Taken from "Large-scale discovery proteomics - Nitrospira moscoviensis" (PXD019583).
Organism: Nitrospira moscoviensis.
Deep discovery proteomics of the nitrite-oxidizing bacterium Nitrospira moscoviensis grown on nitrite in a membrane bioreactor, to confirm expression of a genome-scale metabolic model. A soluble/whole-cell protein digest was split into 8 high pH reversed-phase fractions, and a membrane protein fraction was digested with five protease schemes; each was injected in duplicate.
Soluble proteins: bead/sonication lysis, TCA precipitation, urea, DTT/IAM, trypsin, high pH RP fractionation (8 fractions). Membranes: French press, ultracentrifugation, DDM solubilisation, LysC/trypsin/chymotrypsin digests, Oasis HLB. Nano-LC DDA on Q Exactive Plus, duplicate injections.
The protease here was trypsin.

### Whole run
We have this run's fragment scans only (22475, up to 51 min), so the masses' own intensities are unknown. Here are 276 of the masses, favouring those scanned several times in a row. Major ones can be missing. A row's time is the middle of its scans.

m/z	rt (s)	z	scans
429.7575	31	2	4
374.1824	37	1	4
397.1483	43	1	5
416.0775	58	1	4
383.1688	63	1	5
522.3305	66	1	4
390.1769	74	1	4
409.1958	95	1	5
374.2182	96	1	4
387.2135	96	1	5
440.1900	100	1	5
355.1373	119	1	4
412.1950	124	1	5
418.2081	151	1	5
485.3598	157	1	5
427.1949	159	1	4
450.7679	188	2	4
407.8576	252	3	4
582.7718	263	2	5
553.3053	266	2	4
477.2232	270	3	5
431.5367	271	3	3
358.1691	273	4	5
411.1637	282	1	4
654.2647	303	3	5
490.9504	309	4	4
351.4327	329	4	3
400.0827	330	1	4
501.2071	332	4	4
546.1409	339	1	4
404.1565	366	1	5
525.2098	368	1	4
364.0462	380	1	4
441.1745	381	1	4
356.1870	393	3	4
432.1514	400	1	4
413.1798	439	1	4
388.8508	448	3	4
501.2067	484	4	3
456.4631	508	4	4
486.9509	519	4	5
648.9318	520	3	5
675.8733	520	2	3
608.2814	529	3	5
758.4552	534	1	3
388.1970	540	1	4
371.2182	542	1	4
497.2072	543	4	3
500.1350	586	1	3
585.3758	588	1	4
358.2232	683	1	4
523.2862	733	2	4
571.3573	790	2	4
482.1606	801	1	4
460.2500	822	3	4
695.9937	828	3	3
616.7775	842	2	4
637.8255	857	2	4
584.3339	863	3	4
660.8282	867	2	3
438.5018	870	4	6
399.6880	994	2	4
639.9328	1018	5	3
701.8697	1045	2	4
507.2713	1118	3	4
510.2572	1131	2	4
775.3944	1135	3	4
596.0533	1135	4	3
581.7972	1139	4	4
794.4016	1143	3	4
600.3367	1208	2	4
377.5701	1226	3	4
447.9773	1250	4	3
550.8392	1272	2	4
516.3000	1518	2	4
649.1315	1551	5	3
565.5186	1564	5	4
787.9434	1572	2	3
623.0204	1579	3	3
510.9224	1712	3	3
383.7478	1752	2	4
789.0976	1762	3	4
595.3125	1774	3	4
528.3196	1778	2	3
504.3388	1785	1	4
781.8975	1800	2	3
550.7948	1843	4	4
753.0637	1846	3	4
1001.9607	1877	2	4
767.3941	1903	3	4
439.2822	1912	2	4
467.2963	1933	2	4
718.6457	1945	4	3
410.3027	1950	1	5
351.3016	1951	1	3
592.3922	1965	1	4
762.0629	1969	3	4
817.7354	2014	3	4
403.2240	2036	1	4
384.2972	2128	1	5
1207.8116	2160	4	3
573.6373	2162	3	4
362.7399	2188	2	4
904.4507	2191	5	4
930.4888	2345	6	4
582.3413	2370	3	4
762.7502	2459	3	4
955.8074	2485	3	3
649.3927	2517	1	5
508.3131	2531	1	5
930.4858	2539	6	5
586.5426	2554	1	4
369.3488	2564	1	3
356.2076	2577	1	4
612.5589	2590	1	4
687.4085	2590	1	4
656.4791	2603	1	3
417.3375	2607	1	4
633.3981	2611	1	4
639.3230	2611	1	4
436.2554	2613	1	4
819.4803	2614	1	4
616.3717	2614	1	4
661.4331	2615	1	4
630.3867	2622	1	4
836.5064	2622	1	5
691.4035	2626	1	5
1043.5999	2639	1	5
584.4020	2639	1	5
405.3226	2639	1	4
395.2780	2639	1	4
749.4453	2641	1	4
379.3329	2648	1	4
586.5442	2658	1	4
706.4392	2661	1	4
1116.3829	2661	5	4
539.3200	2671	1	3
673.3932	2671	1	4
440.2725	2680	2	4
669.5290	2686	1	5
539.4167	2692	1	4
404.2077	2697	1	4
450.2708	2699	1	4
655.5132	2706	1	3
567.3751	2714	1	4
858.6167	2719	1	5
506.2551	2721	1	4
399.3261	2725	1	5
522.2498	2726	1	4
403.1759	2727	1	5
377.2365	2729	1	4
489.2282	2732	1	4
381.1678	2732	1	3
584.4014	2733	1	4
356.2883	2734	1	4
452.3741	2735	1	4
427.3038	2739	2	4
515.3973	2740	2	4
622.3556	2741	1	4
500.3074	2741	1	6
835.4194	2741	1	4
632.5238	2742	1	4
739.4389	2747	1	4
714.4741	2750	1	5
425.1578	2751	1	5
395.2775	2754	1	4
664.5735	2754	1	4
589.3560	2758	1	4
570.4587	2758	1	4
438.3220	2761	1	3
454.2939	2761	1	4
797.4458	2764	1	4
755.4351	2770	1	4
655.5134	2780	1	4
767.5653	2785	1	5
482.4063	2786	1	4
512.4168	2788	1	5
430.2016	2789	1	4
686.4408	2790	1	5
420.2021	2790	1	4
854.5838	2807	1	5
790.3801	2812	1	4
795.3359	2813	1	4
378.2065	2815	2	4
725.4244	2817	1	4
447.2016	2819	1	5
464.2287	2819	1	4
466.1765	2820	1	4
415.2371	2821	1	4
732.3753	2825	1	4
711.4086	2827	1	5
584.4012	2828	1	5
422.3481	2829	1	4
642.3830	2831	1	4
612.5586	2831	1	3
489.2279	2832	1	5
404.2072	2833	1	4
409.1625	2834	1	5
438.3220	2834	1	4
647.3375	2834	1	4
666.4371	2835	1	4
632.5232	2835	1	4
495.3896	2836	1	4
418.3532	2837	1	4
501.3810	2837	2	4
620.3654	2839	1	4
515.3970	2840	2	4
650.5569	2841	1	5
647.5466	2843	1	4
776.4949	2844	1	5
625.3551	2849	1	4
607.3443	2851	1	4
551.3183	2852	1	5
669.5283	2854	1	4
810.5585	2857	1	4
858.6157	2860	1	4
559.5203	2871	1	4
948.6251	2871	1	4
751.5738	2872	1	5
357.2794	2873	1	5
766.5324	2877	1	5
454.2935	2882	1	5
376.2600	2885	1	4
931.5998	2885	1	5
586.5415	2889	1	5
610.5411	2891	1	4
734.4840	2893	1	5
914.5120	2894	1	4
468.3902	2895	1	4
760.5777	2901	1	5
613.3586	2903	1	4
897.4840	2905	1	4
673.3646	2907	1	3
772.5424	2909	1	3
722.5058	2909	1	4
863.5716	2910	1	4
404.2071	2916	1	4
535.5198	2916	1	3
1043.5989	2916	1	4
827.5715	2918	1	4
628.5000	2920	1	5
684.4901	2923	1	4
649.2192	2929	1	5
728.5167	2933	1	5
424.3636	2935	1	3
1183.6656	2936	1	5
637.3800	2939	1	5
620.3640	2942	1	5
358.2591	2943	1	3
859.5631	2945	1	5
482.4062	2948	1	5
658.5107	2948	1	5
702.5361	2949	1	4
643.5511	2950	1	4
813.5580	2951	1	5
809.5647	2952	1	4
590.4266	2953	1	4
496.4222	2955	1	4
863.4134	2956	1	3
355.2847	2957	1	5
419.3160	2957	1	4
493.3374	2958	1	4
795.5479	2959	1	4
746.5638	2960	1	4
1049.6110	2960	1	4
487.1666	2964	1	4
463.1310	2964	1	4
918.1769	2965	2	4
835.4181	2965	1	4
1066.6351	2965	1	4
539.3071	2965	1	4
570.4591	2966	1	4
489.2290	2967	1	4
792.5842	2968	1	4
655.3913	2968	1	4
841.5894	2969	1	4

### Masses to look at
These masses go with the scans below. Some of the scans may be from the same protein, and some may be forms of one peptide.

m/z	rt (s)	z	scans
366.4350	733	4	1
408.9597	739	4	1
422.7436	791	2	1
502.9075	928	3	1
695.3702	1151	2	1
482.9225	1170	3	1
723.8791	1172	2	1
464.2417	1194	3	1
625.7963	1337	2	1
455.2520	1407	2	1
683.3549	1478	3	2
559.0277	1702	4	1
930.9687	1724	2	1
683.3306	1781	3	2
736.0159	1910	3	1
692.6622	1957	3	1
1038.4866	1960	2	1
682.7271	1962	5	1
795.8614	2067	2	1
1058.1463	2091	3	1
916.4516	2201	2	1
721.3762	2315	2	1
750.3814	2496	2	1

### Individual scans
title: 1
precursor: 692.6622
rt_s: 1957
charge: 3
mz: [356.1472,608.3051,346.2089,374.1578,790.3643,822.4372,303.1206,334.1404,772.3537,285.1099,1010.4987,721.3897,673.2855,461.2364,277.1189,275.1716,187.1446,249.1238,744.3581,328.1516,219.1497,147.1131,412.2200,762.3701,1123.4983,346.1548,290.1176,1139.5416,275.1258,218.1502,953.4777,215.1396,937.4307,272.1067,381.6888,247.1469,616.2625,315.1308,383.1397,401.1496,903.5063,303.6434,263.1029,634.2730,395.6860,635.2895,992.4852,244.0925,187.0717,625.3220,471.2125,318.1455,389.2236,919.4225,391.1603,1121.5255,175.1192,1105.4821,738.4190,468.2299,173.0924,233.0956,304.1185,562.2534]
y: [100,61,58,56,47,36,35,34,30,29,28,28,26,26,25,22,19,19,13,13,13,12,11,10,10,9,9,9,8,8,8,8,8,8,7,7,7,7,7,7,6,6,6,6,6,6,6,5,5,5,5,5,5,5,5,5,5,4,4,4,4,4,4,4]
Fragment annotation:
mz,ion
147.11,y1 +K
218.15,y2 +A
275.17,y3 +G
346.21,y4 +A
461.24,y5 +D
608.31,y6 +F
721.39,y7 +I
822.44,y8 +T
953.48,y9 +M
1010.50,y10 +G
1139.54,y11 +E
303.12,b2 +(fo)-HH
374.16,b3 +A
471.21,b4 +P
634.27,b5 +Y
346.15,b6 2+ +G
790.36,b7 +V
395.69,b7 2+
937.43,b8 +F
1123.50,b10 +EG
562.25,b10 2+
992.49,y10-H2O
1121.53,y11-H2O
635.29,y12-NH3 2+
285.11,b2-H2O
356.15,b3-H2O
616.26,b5-H2O
673.29,b6-H2O
772.35,b7-H2O
919.42,b8-H2O
1105.48,b10-H2O
275.13,a2
762.37,a7
187.07,EG internal
187.14,TI-CO internal
215.14,TI internal
219.15,VF-CO internal
233.10,MT internal
244.09,DAG internal
247.15,VF internal
249.12,FE-CO internal
263.10,FD internal
272.11,GMT-H2O internal
277.12,FE internal
290.12,GMT internal
315.13,DAGA internal
318.15,PYG internal
334.14,FEG internal
391.16,FDAG internal
Best hit: (fo)-HHAPYGVFEGMTIFDAGAK - probable, 90%
From: Putative Nitrite oxidoreductase, beta subunit (NITMOv2_4533, A0A0K2GJX9)

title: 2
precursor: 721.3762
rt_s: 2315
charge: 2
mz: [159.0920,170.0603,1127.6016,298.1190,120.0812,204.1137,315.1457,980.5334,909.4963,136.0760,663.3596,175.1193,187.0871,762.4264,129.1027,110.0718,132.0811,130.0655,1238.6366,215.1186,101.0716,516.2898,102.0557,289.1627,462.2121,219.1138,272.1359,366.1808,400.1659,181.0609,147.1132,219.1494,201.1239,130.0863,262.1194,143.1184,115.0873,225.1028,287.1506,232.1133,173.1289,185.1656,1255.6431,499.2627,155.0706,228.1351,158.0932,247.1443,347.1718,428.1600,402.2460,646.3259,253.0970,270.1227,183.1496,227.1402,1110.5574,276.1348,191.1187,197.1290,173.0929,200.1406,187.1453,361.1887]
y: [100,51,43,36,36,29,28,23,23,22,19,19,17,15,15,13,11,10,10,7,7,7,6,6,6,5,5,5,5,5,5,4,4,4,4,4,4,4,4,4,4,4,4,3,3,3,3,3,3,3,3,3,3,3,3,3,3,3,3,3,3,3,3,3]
Fragment annotation:
mz,ion
175.12,y1 +R
289.16,y2 +N
402.25,y3 +I
516.29,y4 +N
663.36,y5 +F
762.43,y6 +V
909.50,y7 +F
980.53,y8 +A
1127.60,y9 +F
315.15,b2 +WQ
462.21,b3 +F
158.09,y1-NH3
272.14,y2-NH3
499.26,y4-NH3
646.33,y5-NH3
1238.64,y10-NH3
298.12,b2-NH3
287.15,a2
191.12,FA-CO internal
200.14,NI-CO internal
219.11,FA internal
219.15,FV-CO internal
228.14,NI internal
247.14,FV internal
262.12,FN internal
276.13,QF internal
347.17,QFA internal
361.19,VFN internal
366.18,FAF internal
101.07,Q immonium
120.08,F immonium
159.09,W immonium
Best hit: WQFAFVFNINR - secure, 99%
From: a variant or close relative of Putative Nitrite oxidoreductase, beta subunit (NITMOv2_4533, A0A0K2GJX9)

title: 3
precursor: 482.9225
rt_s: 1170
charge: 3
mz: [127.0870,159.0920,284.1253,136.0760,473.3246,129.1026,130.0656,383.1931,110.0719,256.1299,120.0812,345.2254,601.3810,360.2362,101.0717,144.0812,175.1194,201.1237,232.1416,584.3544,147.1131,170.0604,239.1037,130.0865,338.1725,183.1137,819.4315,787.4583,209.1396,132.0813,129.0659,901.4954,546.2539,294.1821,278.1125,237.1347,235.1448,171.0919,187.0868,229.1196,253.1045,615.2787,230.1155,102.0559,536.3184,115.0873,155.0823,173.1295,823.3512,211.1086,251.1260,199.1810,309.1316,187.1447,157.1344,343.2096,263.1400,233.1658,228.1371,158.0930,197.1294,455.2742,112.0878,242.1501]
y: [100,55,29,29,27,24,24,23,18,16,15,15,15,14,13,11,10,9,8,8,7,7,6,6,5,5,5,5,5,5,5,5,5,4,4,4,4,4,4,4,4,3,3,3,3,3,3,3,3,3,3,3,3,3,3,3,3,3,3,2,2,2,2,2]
Fragment annotation:
mz,ion
147.11,y1 +K
360.24,y3 +GR
473.32,y4 +L
601.38,y5 +Q
787.46,y6 +W
901.50,y7 +N
155.08,b1 +(cam)-P
284.13,b2 +E
383.19,b3 +V
546.25,b4 +Y
129.10,y1-H2O
130.09,y1-NH3
343.21,y3-NH3
584.35,y5-NH3
127.09,a1
256.13,a2
201.12,EV-CO internal
211.11,EV-H2O internal
229.12,EV internal
235.14,VY-CO internal
242.15,QL internal
263.14,VY internal
278.11,YN internal
455.27,QLGR internal
101.07,Q immonium
102.06,E immonium
112.09,R-NH3 immonium
136.08,Y immonium
159.09,W immonium
Best hit: (cam)-PEVYNWQLGRK - favoured, 80%; else PE(cam)VYNWQLGRK - outside chance, 10%
From: Putative Nitrite oxidoreductase, beta subunit (NITMOv2_4533, A0A0K2GJX9)

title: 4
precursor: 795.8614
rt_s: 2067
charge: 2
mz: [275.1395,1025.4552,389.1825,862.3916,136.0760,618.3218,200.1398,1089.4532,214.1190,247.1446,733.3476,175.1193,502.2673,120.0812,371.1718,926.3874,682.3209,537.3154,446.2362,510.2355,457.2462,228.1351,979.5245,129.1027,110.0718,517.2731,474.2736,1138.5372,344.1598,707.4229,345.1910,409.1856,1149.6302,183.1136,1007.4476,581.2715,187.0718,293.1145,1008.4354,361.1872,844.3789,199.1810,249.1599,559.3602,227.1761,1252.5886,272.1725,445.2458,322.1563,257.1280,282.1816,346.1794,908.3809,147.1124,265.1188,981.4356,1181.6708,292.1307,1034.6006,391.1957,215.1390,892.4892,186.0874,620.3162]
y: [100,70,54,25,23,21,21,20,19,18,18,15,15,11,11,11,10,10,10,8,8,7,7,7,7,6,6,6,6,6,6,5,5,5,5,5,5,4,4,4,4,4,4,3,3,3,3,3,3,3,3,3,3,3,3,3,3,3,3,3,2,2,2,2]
Fragment annotation:
mz,ion
175.12,y1 +R
322.16,y2 +M(ox)
409.19,y3 +S
510.24,y4 +T
581.27,y5 +A
682.32,y6 +T
926.39,y8 +ED
1089.45,y9 +Y
275.14,b2 +(fo)-FV
389.18,b3 +N
502.27,b4 +I
345.19,y3-CH4SO
446.24,y4-CH4SO
517.27,y5-CH4SO
618.32,y6-CH4SO
733.35,y7-CH4SO
862.39,y8-CH4SO
908.38,y8-H2O
1025.46,y9-CH4SO
1138.54,y10-CH4SO
1252.59,y11-CH4SO
257.13,b2-H2O
371.17,b3-H2O
247.14,a2
361.19,a3
474.27,a4
200.14,NI-CO internal
214.12,VN internal
228.14,NI internal
265.12,YE-CO internal
293.11,YE internal
391.20,NIY internal
120.08,F immonium
136.08,Y immonium
Best hit: (fo)-FVNIYEDTATSM(ox)R - probable, 85%
From: Putative Nitrite oxidoreductase, beta subunit (NITMOv2_4533, A0A0K2GJX9)

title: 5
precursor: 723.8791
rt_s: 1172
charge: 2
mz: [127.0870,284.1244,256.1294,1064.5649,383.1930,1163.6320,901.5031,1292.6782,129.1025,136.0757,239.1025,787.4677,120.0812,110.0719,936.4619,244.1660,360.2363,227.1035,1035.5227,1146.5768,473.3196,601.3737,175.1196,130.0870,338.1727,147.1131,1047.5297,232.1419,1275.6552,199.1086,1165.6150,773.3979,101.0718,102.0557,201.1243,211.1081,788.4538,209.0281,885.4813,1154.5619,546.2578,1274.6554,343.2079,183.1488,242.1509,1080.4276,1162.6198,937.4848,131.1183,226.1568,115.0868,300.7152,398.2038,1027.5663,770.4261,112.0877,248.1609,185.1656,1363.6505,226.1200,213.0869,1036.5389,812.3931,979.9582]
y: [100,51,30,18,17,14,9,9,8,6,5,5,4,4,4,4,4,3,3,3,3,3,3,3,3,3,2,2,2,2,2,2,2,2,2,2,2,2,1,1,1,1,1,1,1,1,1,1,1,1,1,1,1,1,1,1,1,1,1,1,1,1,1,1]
Fragment annotation:
mz,ion
147.11,y1 +K
360.24,y3 +GR
473.32,y4 +L
601.37,y5 +Q
901.50,y7 +NW
1064.56,y8 +Y
1163.63,y9 +V
1292.68,y10 +E
284.12,b2 +(cam)-PE
383.19,b3 +V
546.26,b4 +Y
129.10,y1-H2O
130.09,y1-NH3
343.21,y3-NH3
770.43,y6-NH3
1047.53,y8-NH3
1274.66,y10-H2O
1275.66,y10-NH3
127.09,a1
256.13,a2
242.15,QL internal
101.07,Q immonium
102.06,E immonium
112.09,R-NH3 immonium
136.08,Y immonium
Best hit: (cam)-PEVYNWQLGRK - favoured, 80%
From: Putative Nitrite oxidoreductase, beta subunit (NITMOv2_4533, A0A0K2GJX9), if the peptide is right

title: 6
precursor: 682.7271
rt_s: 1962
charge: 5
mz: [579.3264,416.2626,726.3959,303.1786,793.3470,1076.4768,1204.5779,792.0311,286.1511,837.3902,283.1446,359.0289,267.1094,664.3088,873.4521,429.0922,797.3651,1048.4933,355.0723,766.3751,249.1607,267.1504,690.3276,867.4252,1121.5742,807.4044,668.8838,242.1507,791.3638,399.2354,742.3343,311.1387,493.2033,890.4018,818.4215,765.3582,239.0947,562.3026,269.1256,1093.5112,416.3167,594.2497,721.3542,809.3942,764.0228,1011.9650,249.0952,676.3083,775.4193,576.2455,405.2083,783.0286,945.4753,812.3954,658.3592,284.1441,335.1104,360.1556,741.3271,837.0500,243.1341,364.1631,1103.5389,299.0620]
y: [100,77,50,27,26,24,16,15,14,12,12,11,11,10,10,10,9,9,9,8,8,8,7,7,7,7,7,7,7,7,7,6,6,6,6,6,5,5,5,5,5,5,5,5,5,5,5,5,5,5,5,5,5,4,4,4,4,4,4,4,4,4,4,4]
Fragment annotation:
mz,ion
303.18,y2 +QR
416.26,y3 +L
579.33,y4 +Y
726.40,y5 +F
873.45,y6 +F
1121.57,y8 +TF
807.40,y12 2+
664.31,b6
793.35,b7 +E
890.40,b8 +P
1076.48,b9 +W
1204.58,b10 +K
676.31,b11 2+ +M(ox)
1011.97,b18 2+
797.37,b21 3+ +HET
286.15,y2-NH3
399.24,y3-NH3
562.30,y4-NH3
765.36,a7
1048.49,a9
242.15,LQ internal
267.11,EH internal
283.14,FY-CO internal
311.14,FY internal
364.16,PEH internal
493.20,PEHE internal
594.25,PEHET internal
741.33,PEHETF internal
Best hit: TGFSRDEPWKM(ox)TGSSLPEHETFFFYLQR - secure, 99%
From: Putative Nitrite oxidoreductase, beta subunit (NITMOv2_4533, A0A0K2GJX9)

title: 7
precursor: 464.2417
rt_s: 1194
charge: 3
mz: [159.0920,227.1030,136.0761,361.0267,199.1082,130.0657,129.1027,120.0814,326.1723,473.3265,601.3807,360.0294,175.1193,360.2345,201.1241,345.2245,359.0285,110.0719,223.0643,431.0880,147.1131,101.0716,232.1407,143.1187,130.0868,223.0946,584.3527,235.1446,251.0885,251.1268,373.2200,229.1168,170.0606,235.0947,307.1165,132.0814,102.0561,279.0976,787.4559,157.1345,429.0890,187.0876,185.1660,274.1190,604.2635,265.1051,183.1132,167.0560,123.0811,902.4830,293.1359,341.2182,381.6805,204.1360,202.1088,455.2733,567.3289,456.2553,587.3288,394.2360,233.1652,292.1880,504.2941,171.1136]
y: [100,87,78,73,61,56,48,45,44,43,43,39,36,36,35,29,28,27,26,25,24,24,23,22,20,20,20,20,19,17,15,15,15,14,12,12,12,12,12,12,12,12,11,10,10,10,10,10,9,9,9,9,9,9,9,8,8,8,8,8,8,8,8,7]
Fragment annotation:
mz,ion
147.11,y1 +K
360.23,y3 +GR
473.33,y4 +L
601.38,y5 +Q
787.46,y6 +W
394.24,y6 2+
902.48,y7 +N(deam)
227.10,b2 +PE
326.17,b3 +V
604.26,b5 +YN(deam)
129.10,y1-H2O
130.09,y1-NH3
584.35,y5-NH3
199.11,a2
455.27,QLGR internal
101.07,Q immonium
102.06,E immonium
136.08,Y immonium
159.09,W immonium
Best hit: PEVYN(deam)WQLGRK - secure, 98%
From: Putative Nitrite oxidoreductase, beta subunit (NITMOv2_4533, A0A0K2GJX9)

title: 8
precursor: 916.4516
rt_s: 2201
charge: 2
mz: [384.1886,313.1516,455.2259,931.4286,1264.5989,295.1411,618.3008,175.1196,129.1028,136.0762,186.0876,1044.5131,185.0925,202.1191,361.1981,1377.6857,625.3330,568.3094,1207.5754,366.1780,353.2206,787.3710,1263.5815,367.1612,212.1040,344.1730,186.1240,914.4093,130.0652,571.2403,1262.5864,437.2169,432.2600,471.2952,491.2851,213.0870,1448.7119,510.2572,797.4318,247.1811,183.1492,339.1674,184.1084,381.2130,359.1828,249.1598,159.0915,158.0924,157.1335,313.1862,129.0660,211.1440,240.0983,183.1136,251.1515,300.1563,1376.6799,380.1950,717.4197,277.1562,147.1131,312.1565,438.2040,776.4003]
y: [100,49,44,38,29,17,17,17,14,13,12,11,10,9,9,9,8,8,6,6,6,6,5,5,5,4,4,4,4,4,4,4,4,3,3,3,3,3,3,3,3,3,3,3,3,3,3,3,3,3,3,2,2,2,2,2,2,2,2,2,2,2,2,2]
Fragment annotation:
mz,ion
175.12,y1 +R
361.20,y2 +W
618.30,y4 +QE
931.43,y7 +PTD
1044.51,y8 +I
1207.58,y9 +Y
1264.60,y10 +G
1377.69,y11 +I
1448.71,y12 +A
185.09,b2 +(fo)-VG
313.15,b3 +Q
384.19,b4 +A
455.23,b5 +A
568.31,b6 +I
625.33,b7 +G
158.09,y1-NH3
344.17,y2-NH3
914.41,y7-NH3
295.14,b3-H2O
366.18,b4-H2O
367.16,b4-NH3
437.22,b5-H2O
438.20,b5-NH3
183.15,IP-CO internal
186.09,GQ internal
211.14,IP internal
249.16,YI-CO internal
277.16,YI internal
313.19,AAIG internal
571.24,PTDQE internal
136.08,Y immonium
159.09,W immonium
Best hit: (fo)-VGQAAIGYIPTDQEWR - probable, 90%
From: Putative Nitrite oxidoreductase, beta subunit (NITMOv2_4533, A0A0K2GJX9)

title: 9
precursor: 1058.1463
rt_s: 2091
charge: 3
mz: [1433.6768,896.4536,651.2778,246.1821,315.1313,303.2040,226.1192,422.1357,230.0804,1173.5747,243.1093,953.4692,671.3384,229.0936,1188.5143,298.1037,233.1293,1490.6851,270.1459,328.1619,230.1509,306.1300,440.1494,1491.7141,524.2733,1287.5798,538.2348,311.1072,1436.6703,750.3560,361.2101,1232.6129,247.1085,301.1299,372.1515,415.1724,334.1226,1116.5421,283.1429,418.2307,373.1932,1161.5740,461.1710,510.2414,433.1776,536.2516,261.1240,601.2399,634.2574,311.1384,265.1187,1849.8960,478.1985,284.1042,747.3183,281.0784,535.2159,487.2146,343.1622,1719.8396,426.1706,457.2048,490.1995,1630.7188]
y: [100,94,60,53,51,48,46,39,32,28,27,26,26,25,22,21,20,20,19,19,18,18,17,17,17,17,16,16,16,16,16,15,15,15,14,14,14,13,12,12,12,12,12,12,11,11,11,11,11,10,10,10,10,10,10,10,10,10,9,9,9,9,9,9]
Fragment annotation:
mz,ion
246.18,y2 +VK
361.21,y3 +D
524.27,y4 +Y
671.34,y5 +F
896.45,y7 +PQ
1116.54,y9 +GY
1433.68,y12 +PYG
1719.84,y14 +TK(cam)
315.13,b3 +GQE
478.20,b4 +Y
298.10,b3-NH3
461.17,b4-NH3
328.16,NNV internal
343.16,NVE internal
415.17,WNN internal
426.17,FYD internal
440.15,EYM(ox) internal
457.20,NNVE internal
536.25,YPQF internal
538.23,PYGGY internal
651.28,PQFYD internal
Best hit: GQEYM(ox)WWNNVETK(cam)PYGGYPQFYDVK - outside chance, 25%; else (cam)-GQEYM(ox)WWNNVETKPYGGYPQFYDVK - outside chance, 15%
From: Putative Nitrite oxidoreductase, beta subunit (NITMOv2_4533, A0A0K2GJX9), if the peptide is right

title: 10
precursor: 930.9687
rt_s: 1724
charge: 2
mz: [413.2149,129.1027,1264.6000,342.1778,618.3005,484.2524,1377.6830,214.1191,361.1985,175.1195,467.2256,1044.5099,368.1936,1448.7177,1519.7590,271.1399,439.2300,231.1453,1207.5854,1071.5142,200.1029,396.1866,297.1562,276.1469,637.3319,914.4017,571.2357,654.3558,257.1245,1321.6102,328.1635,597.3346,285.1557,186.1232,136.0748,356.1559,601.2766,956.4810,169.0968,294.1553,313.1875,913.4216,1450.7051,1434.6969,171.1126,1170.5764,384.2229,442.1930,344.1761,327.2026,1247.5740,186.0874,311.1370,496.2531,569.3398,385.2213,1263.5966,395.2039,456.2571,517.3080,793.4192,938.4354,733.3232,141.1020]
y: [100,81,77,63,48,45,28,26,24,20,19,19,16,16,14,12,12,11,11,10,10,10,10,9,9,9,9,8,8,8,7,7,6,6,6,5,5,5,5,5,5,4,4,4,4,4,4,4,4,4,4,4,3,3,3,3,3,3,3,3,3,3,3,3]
Compared with scan 8, the neutral mass is about 29.03 Da heavier. Recurring here: that scan's y1, y2, y4, y8, y9, y10, y11 and y12. Shifted by that mass: that scan's b3 to 342.18, b4 to 413.21, b5 to 484.25, b6 to 597.33, b7 to 654.36.
Fragment annotation:
mz,ion
175.12,y1 +R
361.20,y2 +W
618.30,y4 +QE
733.32,y5 +D
1044.51,y8 +IPT
1207.59,y9 +Y
1264.60,y10 +G
1377.68,y11 +I
1448.72,y12 +A
1519.76,y13 +A
214.12,b2 +(cam)-VG
342.18,b3 +Q
413.21,b4 +A
484.25,b5 +A
597.33,b6 +I
654.36,b7 +G
344.18,y2-NH3
601.28,y4-NH3
913.42,y7-H2O
914.40,y7-NH3
1247.57,y10-NH3
395.20,b4-H2O
396.19,b4-NH3
467.23,b5-NH3
637.33,b7-NH3
129.10,a1
186.12,a2
385.22,a4
456.26,a5
569.34,a6
171.11,IG internal
186.09,GQ internal
200.10,QA internal
257.12,GQA internal
271.14,QAA internal
313.19,AAIG internal
328.16,GQAA internal
384.22,QAAI internal
442.19,PTDQ internal
571.24,PTDQE internal
136.07,Y immonium
Best hit: (cam)-VGQAAIGYIPTDQEWR - favoured, 70%
From: Putative Nitrite oxidoreductase, beta subunit (NITMOv2_4533, A0A0K2GJX9), if the peptide is right

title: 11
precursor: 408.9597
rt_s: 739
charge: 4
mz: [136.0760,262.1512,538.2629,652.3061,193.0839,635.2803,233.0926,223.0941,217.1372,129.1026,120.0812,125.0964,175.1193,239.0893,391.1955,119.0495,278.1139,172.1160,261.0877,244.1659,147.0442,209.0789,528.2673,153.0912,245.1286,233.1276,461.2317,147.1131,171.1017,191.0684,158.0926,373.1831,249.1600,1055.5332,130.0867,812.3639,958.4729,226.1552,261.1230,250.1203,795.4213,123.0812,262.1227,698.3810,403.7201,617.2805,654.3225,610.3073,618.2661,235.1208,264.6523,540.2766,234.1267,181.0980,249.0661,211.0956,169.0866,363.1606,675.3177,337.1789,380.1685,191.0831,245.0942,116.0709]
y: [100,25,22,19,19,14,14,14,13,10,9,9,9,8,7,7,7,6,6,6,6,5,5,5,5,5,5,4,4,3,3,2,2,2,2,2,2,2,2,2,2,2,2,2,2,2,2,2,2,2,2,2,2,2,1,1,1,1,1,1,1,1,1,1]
Fragment annotation:
mz,ion
147.11,y1 +K
244.17,y2 +P
795.42,y6
958.47,y7 +Y
1055.53,y8 +P
528.27,y8 2+
129.10,y1-H2O
130.09,y1-NH3
226.16,y2-H2O
136.08,Y immonium
Best hit: (ac)-KMLYPYEERHPK - uncertain, 45%; else K(ac)MLYPYEERHPK - uncertain, 45%
From: Putative Nitrite oxidoreductase, beta subunit (NITMOv2_4533, A0A0K2GJX9)

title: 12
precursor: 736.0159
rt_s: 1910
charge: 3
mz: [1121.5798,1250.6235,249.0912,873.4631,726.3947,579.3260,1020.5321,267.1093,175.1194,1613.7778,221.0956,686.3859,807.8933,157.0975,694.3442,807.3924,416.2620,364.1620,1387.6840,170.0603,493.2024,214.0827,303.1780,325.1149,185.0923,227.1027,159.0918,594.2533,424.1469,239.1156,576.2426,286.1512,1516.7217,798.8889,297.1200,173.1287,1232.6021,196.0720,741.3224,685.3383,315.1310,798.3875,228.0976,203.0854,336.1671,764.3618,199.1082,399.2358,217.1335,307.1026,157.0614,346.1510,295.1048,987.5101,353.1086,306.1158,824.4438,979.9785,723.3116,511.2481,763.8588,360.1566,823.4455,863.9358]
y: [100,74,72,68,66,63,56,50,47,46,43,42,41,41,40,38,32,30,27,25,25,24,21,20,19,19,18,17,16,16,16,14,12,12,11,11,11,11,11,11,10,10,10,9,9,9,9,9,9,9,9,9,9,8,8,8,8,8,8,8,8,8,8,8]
Relative to scan 6, this peptide measures about 1203.57 Da lighter. Shared peaks include that scan's y2, y3, y4, y5, y6, y8 and y12 2+.
Fragment annotation:
mz,ion
175.12,y1 +R
303.18,y2 +Q
416.26,y3 +L
579.33,y4 +Y
726.39,y5 +F
873.46,y6 +F
1020.53,y7 +F
1121.58,y8 +T
1250.62,y9 +E
1387.68,y10 +H
694.34,y10 2+
1516.72,y11 +E
1613.78,y12 +P
807.39,y12 2+
863.94,y13 2+ +L
249.09,b2 +M(ox)T
306.12,b3 +G
286.15,y2-NH3
399.24,y3-NH3
1232.60,y9-H2O
685.34,y10-H2O 2+
798.39,y12-H2O 2+
185.09,b2-CH4SO
221.10,a2
199.11,PE-CO internal
227.10,PE internal
239.12,EH-CO internal
267.11,EH internal
346.15,PEH-H2O internal
364.16,PEH internal
493.20,PEHE internal
594.25,PEHET internal
741.32,PEHETF internal
798.89,y12-H2O 2+ iso1
807.89,y12 2+ iso1
Best hit: M(ox)TGSSLPEHETFFFYLQR - secure, 99%
From: Putative Nitrite oxidoreductase, beta subunit (NITMOv2_4533, A0A0K2GJX9)

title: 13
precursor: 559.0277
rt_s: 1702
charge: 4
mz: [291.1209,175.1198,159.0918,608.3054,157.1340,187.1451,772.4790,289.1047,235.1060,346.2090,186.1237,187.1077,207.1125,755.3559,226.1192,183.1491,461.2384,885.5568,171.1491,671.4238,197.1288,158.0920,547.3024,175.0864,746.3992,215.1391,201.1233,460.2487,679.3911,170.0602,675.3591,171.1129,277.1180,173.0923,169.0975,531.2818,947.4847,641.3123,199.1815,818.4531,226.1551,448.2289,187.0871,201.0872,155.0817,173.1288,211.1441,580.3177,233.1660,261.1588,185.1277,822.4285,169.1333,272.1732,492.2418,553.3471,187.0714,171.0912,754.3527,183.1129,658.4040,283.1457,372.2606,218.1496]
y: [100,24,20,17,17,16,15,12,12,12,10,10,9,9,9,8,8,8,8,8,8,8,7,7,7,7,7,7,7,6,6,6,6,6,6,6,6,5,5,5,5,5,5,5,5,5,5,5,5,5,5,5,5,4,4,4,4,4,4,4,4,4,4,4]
Fragment annotation:
mz,ion
218.15,y2 +AK
346.21,y4 +AG
461.24,y5 +D
608.31,y6 +F
822.43,y8 +TI
460.25,b3 +K(cam)HH
531.28,b4 +A
947.48,b8
201.12,y2-NH3
Best hit: K(cam)HHAPYGVFEGMTIFDAGAK - outside chance, 25%
From: Putative Nitrite oxidoreductase, beta subunit (NITMOv2_4533, A0A0K2GJX9), if the peptide is right

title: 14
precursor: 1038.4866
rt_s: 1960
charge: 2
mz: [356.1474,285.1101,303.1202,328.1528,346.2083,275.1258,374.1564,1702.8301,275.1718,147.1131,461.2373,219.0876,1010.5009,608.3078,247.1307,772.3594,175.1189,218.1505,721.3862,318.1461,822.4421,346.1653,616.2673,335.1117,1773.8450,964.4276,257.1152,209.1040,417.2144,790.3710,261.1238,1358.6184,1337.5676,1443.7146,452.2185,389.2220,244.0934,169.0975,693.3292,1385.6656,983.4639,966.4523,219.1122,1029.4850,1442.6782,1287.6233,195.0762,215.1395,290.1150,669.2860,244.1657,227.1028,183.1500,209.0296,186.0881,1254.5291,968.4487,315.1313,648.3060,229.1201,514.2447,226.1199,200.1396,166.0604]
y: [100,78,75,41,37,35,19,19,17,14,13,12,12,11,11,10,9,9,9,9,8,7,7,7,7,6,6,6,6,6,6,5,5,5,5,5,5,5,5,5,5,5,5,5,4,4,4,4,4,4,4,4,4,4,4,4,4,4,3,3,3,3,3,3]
Same neutral mass as scan 1, at another charge and at about the same time. Recurring here: scan 1's y2, y3, y4, y5, y6, y7, y8 and y10.
Fragment annotation:
mz,ion
147.11,y1 +K
218.15,y2 +A
275.17,y3 +G
346.21,y4 +A
461.24,y5 +D
608.31,y6 +F
721.39,y7 +I
822.44,y8 +T
1010.50,y10 +GM
1385.67,y13 +VFE
693.33,y13 2+
1442.68,y14 +G
1702.83,y16 +PY
1773.85,y17 +A
166.06,b1 +(fo)-H
303.12,b2 +H
374.16,b3 +A
790.37,b7
1254.53,b11
200.14,y2-H2O
285.11,b2-H2O
356.15,b3-H2O
616.27,b5-H2O
772.36,b7-H2O
1337.57,b12-H2O
669.29,b12-H2O 2+
275.13,a2
346.17,a3
1029.49,p-H2O 2+
169.10,AP internal
209.10,HA internal
215.14,TI internal
244.09,DAG internal
261.12,PY internal
290.12,GMT internal
315.13,DAGA internal
318.15,PYG internal
417.21,PYGV internal
Best hit: (fo)-HHAPYGVFEGMTIFDAGAK - probable, 90%
From: Putative Nitrite oxidoreductase, beta subunit (NITMOv2_4533, A0A0K2GJX9)

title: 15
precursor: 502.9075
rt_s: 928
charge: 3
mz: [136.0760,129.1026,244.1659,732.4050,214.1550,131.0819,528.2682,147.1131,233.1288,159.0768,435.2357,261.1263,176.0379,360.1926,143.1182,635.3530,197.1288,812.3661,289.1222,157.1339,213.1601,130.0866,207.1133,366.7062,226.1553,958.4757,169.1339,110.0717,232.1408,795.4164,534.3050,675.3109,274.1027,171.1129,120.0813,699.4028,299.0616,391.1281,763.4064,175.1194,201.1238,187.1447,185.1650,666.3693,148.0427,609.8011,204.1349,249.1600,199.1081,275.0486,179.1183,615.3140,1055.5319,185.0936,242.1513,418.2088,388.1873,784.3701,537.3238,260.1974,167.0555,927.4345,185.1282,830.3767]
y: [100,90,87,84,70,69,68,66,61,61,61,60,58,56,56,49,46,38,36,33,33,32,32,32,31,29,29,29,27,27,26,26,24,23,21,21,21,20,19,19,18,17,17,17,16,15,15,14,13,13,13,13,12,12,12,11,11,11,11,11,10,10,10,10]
Fragment annotation:
mz,ion
147.11,y1 +K
244.17,y2 +P
537.32,y4 +RH
666.37,y5 +E
795.42,y6 +E
958.48,y7 +Y
1055.53,y8 +P
528.27,y8 2+
609.80,y9 2+ +Y
176.04,b1 +(fo)-M(ox)
289.12,b2 +L
129.10,y1-H2O
130.09,y1-NH3
226.16,y2-H2O
388.19,b3-CH4SO
148.04,a1
261.13,a2
675.31,PYEER internal
812.37,PYEERH internal
110.07,H immonium
136.08,Y immonium
Best hit: (fo)-M(ox)LYPYEERHPK - probable, 90%
From: Putative Nitrite oxidoreductase, beta subunit (NITMOv2_4533, A0A0K2GJX9)

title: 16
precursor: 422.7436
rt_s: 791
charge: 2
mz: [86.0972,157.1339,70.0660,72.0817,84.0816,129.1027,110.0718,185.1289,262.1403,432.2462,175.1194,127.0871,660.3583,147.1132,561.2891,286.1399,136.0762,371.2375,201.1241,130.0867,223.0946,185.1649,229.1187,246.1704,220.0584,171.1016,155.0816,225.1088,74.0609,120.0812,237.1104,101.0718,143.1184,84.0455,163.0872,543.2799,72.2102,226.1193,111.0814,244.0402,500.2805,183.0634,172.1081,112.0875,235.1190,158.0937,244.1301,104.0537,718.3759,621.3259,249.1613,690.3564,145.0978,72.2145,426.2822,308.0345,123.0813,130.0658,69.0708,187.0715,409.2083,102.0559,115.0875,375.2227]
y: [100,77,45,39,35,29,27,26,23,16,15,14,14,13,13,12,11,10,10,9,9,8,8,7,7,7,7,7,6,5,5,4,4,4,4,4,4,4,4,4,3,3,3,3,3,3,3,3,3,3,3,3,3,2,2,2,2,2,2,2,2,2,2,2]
Fragment annotation:
mz,ion
147.11,y1 +K
262.14,y2 +D
375.22,y3 +I
432.25,y4 +G
561.29,y5 +E
660.36,y6 +V
185.13,b2 +AL
129.10,y1-H2O
130.09,y1-NH3
244.13,y2-H2O
543.28,y5-H2O
157.13,a2
187.07,EG internal
201.12,VE-CO internal
229.12,VE internal
286.14,VEG internal
72.08,V immonium
84.05,E-H2O immonium
84.08,K-NH3 immonium
86.10,L/I immonium
102.06,E immonium
Best hit: ALVEGIDK - secure, 99%
From: Putative Nitrite oxidoreductase, beta subunit (NITMOv2_4533, A0A0K2GJX9)

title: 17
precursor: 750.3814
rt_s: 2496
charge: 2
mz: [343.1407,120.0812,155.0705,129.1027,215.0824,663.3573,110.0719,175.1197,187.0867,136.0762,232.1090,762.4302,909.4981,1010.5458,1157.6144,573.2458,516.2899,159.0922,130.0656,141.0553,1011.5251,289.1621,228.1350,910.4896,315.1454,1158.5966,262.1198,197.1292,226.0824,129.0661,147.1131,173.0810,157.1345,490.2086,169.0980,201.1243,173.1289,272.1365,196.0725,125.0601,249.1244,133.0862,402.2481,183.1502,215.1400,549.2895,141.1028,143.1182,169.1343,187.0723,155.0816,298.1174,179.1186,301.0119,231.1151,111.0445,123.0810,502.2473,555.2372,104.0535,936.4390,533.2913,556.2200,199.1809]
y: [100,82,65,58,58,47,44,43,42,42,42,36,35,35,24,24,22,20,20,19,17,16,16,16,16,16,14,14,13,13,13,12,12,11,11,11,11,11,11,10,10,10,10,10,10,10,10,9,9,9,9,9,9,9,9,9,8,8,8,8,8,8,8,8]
Fragment annotation:
mz,ion
175.12,y1 +R
289.16,y2 +N
402.25,y3 +I
516.29,y4 +N
663.36,y5 +F
762.43,y6 +V
909.50,y7 +F
1010.55,y8 +T
1157.61,y9 +F
215.08,b1 +(fo)-W
343.14,b2 +Q
490.21,b3 +F
272.14,y2-NH3
573.25,b4-H2O
187.09,a1
315.15,a2
228.14,NI internal
231.12,FT-H2O internal
249.12,FT internal
262.12,FN internal
120.08,F immonium
159.09,W immonium
Best hit: (fo)-WQFTFVFNINR - probable, 90%
From: Putative Nitrite oxidoreductase, beta subunit (NITMOv2_4533, A0A0K2GJX9)

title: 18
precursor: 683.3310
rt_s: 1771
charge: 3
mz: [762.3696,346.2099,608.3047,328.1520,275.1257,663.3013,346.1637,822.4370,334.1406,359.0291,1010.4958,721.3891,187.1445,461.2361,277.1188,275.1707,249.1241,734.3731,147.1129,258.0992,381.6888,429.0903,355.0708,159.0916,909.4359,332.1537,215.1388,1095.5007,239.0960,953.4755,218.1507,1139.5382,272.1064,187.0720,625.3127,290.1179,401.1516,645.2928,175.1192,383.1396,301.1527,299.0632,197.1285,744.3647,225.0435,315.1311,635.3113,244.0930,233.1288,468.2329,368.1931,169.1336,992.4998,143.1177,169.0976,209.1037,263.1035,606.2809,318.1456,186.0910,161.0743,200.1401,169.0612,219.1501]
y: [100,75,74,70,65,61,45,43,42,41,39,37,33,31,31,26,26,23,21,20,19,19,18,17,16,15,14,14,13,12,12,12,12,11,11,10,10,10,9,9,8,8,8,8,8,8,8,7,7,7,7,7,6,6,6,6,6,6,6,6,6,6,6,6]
Against scan 14, this peptide measures about 27.99 Da lighter. Recurring here: scan 14's y2, y3, y4, y5, y6, y7, y8 and y10. Moved by the same mass: that scan's b2 to 275.13, b3 to 346.16, b7 to 762.37.
Fragment annotation:
mz,ion
147.11,y1 +K
218.15,y2 +A
275.17,y3 +G
346.21,y4 +A
461.24,y5 +D
608.30,y6 +F
721.39,y7 +I
822.44,y8 +T
953.48,y9 +M
1010.50,y10 +G
1139.54,y11 +E
275.13,b2 +HH
346.16,b3 +A
606.28,b5 +PY
663.30,b6 +G
332.15,b6 2+
762.37,b7 +V
381.69,b7 2+
909.44,b8 +F
1095.50,b10 +EG
200.14,y2-H2O
468.23,y9-H2O 2+
328.15,b3-H2O
645.29,b6-H2O
744.36,b7-H2O
734.37,a7
169.06,EG-H2O internal
169.10,AP internal
187.07,EG internal
187.14,TI-CO internal
197.13,TI-H2O internal
209.10,HA internal
215.14,TI internal
244.09,DAG internal
249.12,FE-CO internal
263.10,FD internal
272.11,GMT-H2O internal
277.12,FE internal
290.12,GMT internal
315.13,DAGA internal
318.15,PYG internal
334.14,FEG internal
Best hit: HHAPYGVFEGMTIFDAGAK - secure, 99%
From: Putative Nitrite oxidoreductase, beta subunit (NITMOv2_4533, A0A0K2GJX9)

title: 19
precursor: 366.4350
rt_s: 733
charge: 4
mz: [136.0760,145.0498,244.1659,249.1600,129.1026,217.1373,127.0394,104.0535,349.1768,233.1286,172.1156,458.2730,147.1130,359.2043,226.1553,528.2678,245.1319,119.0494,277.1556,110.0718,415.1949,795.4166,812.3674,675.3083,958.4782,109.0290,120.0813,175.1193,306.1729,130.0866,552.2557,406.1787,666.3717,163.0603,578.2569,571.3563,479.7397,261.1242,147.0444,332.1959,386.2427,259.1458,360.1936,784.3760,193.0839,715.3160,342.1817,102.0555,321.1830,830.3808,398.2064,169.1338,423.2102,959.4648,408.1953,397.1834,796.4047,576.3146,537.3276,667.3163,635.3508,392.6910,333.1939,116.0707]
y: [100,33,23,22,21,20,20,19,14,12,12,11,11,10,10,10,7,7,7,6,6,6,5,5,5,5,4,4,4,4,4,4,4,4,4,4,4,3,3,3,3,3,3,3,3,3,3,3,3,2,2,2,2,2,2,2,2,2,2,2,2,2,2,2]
Compared with scan 15, the neutral mass is about 43.99 Da lighter. The peaks in common include that scan's y1, y2, y4, y5, y6, y7 and y8 2+. Moved by the same mass: that scan's b2 to 245.13.
Fragment annotation:
mz,ion
147.11,y1 +K
244.17,y2 +P
537.33,y4 +RH
666.37,y5 +E
795.42,y6 +E
398.21,y6 2+
958.48,y7 +Y
479.74,y7 2+
528.27,y8 2+ +P
245.13,b2 +ML
408.20,b3 +Y
129.10,y1-H2O
130.09,y1-NH3
226.16,y2-H2O
217.14,a2
233.13,YP-CO internal
249.16,LY-CO internal
261.12,YP internal
277.16,LY internal
397.18,EER-H2O internal
415.19,EER internal
423.21,ERH internal
552.26,EERH internal
578.26,YEER internal
675.31,PYEER internal
812.37,PYEERH internal
102.06,E immonium
104.05,M immonium
110.07,H immonium
136.08,Y immonium
Best hit: MLYPYEERHPK - secure, 99%
From: Putative Nitrite oxidoreductase, beta subunit (NITMOv2_4533, A0A0K2GJX9)

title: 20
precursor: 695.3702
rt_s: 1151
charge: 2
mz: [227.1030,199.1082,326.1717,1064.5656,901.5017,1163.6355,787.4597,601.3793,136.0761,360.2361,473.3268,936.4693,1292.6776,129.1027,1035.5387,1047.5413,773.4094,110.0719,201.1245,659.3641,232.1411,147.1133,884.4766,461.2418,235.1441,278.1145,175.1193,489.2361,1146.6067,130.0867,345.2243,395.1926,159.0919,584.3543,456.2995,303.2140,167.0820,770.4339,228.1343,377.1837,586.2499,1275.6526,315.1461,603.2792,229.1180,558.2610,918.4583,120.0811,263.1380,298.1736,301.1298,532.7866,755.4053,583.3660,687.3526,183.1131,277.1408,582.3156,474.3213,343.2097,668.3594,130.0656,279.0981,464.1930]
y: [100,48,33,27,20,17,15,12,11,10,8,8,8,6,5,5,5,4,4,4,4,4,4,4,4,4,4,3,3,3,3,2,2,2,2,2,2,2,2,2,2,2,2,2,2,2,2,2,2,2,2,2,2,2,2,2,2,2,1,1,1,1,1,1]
Compared with scan 7, the neutral mass is about 0.98 Da lighter. The peaks in common include scan 7's b2, b3, y1, y3, y5 and y6. Shifted by that mass: that scan's b5 to 603.28, y7 to 901.50.
Fragment annotation:
mz,ion
147.11,y1 +K
303.21,y2 +R
360.24,y3 +G
601.38,y5 +QL
787.46,y6 +W
901.50,y7 +N
1064.57,y8 +Y
532.79,y8 2+
1163.64,y9 +V
582.32,y9 2+
1292.68,y10 +E
227.10,b2 +PE
326.17,b3 +V
489.24,b4 +Y
603.28,b5 +N
129.10,y1-H2O
130.09,y1-NH3
343.21,y3-NH3
584.35,y5-NH3
770.43,y6-NH3
884.48,y7-NH3
1047.54,y8-NH3
1146.61,y9-NH3
1275.65,y10-NH3
586.25,b5-NH3
199.11,a2
298.17,a3
461.24,a4
201.12,EV-CO internal
229.12,EV internal
235.14,VY-CO internal
263.14,VY internal
278.11,YN internal
301.13,NW internal
315.15,WQ internal
377.18,VYN internal
464.19,YNW internal
136.08,Y immonium
159.09,W immonium
Best hit: PEVYNWQLGRK - secure, 99%
From: Putative Nitrite oxidoreductase, beta subunit (NITMOv2_4533, A0A0K2GJX9)

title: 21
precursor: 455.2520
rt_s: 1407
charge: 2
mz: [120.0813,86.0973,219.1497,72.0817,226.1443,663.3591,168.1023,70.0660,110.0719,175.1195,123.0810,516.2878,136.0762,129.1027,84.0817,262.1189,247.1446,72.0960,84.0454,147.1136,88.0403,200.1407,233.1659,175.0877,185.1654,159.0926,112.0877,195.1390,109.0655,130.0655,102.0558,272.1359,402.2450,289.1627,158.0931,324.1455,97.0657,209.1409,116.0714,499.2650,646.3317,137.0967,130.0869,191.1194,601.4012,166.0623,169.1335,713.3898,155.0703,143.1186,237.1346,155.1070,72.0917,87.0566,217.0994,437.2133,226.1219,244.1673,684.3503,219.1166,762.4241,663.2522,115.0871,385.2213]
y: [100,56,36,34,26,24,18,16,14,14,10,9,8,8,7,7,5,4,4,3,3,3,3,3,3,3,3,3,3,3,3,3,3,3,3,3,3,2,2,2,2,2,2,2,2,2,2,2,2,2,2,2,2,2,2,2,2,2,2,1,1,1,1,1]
Compared with scan 2, this peptide measures about 532.25 Da lighter. Recurring here: that scan's y1, y2, y3, y4, y5 and y6.
Fragment annotation:
mz,ion
175.12,y1 +R
289.16,y2 +N
402.25,y3 +I
516.29,y4 +N
663.36,y5 +F
762.42,y6 +V
247.14,b2 +FV
158.09,y1-NH3
272.14,y2-NH3
385.22,y3-NH3
499.27,y4-NH3
646.33,y5-NH3
219.15,a2
262.12,FN internal
72.08,V immonium
86.10,L/I immonium
87.06,N immonium
112.09,R-NH3 immonium
120.08,F immonium
Best hit: FVFNINR - secure, 99%
From: Putative Nitrite oxidoreductase, beta subunit (NITMOv2_4533, A0A0K2GJX9)

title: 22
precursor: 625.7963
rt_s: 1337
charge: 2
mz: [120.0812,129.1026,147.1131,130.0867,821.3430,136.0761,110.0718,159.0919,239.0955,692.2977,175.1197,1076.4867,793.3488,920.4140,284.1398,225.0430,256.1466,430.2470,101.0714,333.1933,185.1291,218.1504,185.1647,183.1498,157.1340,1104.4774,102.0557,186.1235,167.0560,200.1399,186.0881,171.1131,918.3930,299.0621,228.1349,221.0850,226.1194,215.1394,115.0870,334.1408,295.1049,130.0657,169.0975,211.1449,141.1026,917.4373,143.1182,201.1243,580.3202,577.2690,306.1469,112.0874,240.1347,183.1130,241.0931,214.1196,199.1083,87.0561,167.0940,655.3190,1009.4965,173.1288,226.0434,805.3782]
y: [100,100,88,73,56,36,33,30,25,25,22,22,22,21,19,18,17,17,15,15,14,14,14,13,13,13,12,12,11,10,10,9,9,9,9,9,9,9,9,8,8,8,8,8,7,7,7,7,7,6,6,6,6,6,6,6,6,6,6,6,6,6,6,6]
Fragment annotation: none made
Best hit: no confident match

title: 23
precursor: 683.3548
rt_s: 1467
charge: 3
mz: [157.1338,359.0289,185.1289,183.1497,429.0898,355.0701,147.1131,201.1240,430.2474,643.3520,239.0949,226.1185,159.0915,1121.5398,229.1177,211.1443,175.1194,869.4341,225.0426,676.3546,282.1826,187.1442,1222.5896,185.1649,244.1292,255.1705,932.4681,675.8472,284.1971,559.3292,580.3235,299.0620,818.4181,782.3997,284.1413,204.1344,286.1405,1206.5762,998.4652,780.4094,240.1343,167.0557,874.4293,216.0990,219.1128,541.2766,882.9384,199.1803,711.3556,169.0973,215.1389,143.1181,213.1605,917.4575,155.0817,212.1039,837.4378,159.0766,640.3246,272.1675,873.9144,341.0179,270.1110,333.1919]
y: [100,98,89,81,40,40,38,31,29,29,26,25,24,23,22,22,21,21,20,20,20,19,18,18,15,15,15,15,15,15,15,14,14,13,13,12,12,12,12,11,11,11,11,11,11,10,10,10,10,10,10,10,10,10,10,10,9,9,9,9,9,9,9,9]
Fragment annotation:
mz,ion
147.11,y1 +K
333.19,y2 +W
430.25,y3 +P
917.46,y7
1121.54,y9 +GF
1222.59,y10 +T
675.85,y11 2+ +K
818.42,y14 2+ +GID
882.94,y15 2+ +E
932.47,y16 2+ +V
185.13,b2 +AL
284.20,b3 +V
541.28,y4-H2O
874.43,y15-NH3 2+
157.13,a2
286.14,VEG internal
159.09,W immonium
676.35,y11 2+ iso1
Best hit: ALVEGIDKTGFSRDEPWK - secure, 99%
From: Putative Nitrite oxidoreductase, beta subunit (NITMOv2_4533, A0A0K2GJX9)

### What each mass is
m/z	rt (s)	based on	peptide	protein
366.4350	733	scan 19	MLYPYEERHPK	Putative Nitrite oxidoreductase, beta subunit (A0A0K2GJX9)
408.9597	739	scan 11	(ac)-KMLYPYEERHPK (site uncertain)	Putative Nitrite oxidoreductase, beta subunit (A0A0K2GJX9)
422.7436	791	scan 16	ALVEGIDK	Putative Nitrite oxidoreductase, beta subunit (A0A0K2GJX9)
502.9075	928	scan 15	(fo)-M(ox)LYPYEERHPK	Putative Nitrite oxidoreductase, beta subunit (A0A0K2GJX9)
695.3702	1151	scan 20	PEVYNWQLGRK	Putative Nitrite oxidoreductase, beta subunit (A0A0K2GJX9)
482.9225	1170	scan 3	(cam)-PEVYNWQLGRK (site uncertain)	Putative Nitrite oxidoreductase, beta subunit (A0A0K2GJX9)
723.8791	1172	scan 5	(cam)-PEVYNWQLGRK (uncertain)	Putative Nitrite oxidoreductase, beta subunit (A0A0K2GJX9), if the peptide is right
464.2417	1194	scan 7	PEVYN(deam)WQLGRK	Putative Nitrite oxidoreductase, beta subunit (A0A0K2GJX9)
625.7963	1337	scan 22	not assigned	-
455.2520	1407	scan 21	FVFNINR	Putative Nitrite oxidoreductase, beta subunit (A0A0K2GJX9)
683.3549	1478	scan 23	ALVEGIDKTGFSRDEPWK	Putative Nitrite oxidoreductase, beta subunit (A0A0K2GJX9)
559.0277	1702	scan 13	K(cam)HHAPYGVFEGMTIFDAGAK (only a guess)	Putative Nitrite oxidoreductase, beta subunit (A0A0K2GJX9), if the peptide is right
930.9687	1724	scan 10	(cam)-VGQAAIGYIPTDQEWR (uncertain)	Putative Nitrite oxidoreductase, beta subunit (A0A0K2GJX9), if the peptide is right
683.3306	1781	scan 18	HHAPYGVFEGMTIFDAGAK	Putative Nitrite oxidoreductase, beta subunit (A0A0K2GJX9)
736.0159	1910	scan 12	M(ox)TGSSLPEHETFFFYLQR	Putative Nitrite oxidoreductase, beta subunit (A0A0K2GJX9)
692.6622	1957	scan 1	(fo)-HHAPYGVFEGMTIFDAGAK	Putative Nitrite oxidoreductase, beta subunit (A0A0K2GJX9)
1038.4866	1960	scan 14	(fo)-HHAPYGVFEGMTIFDAGAK	Putative Nitrite oxidoreductase, beta subunit (A0A0K2GJX9)
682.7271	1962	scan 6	TGFSRDEPWKM(ox)TGSSLPEHETFFFYLQR	Putative Nitrite oxidoreductase, beta subunit (A0A0K2GJX9)
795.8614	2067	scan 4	(fo)-FVNIYEDTATSM(ox)R	Putative Nitrite oxidoreductase, beta subunit (A0A0K2GJX9)
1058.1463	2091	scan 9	GQEYM(ox)WWNNVETK(cam)PYGGYPQFYDVK (only a guess)	Putative Nitrite oxidoreductase, beta subunit (A0A0K2GJX9), if the peptide is right
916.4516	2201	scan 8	(fo)-VGQAAIGYIPTDQEWR	Putative Nitrite oxidoreductase, beta subunit (A0A0K2GJX9)
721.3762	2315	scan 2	WQFAFVFNINR	a variant or close relative of Putative Nitrite oxidoreductase, beta subunit (A0A0K2GJX9)
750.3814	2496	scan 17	(fo)-WQFTFVFNINR	Putative Nitrite oxidoreductase, beta subunit (A0A0K2GJX9)

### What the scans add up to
- Scans 1, 2, 3, 4, 6, 7, 8, 11, 12, 14, 15, 16, 17, 18, 19, 20, 21 and 23: 13 peptides of Putative Nitrite oxidoreductase, beta subunit (NITMOv2_4533, A0A0K2GJX9) or of its close relatives. Scans 5, 9, 10 and 13 may belong here too.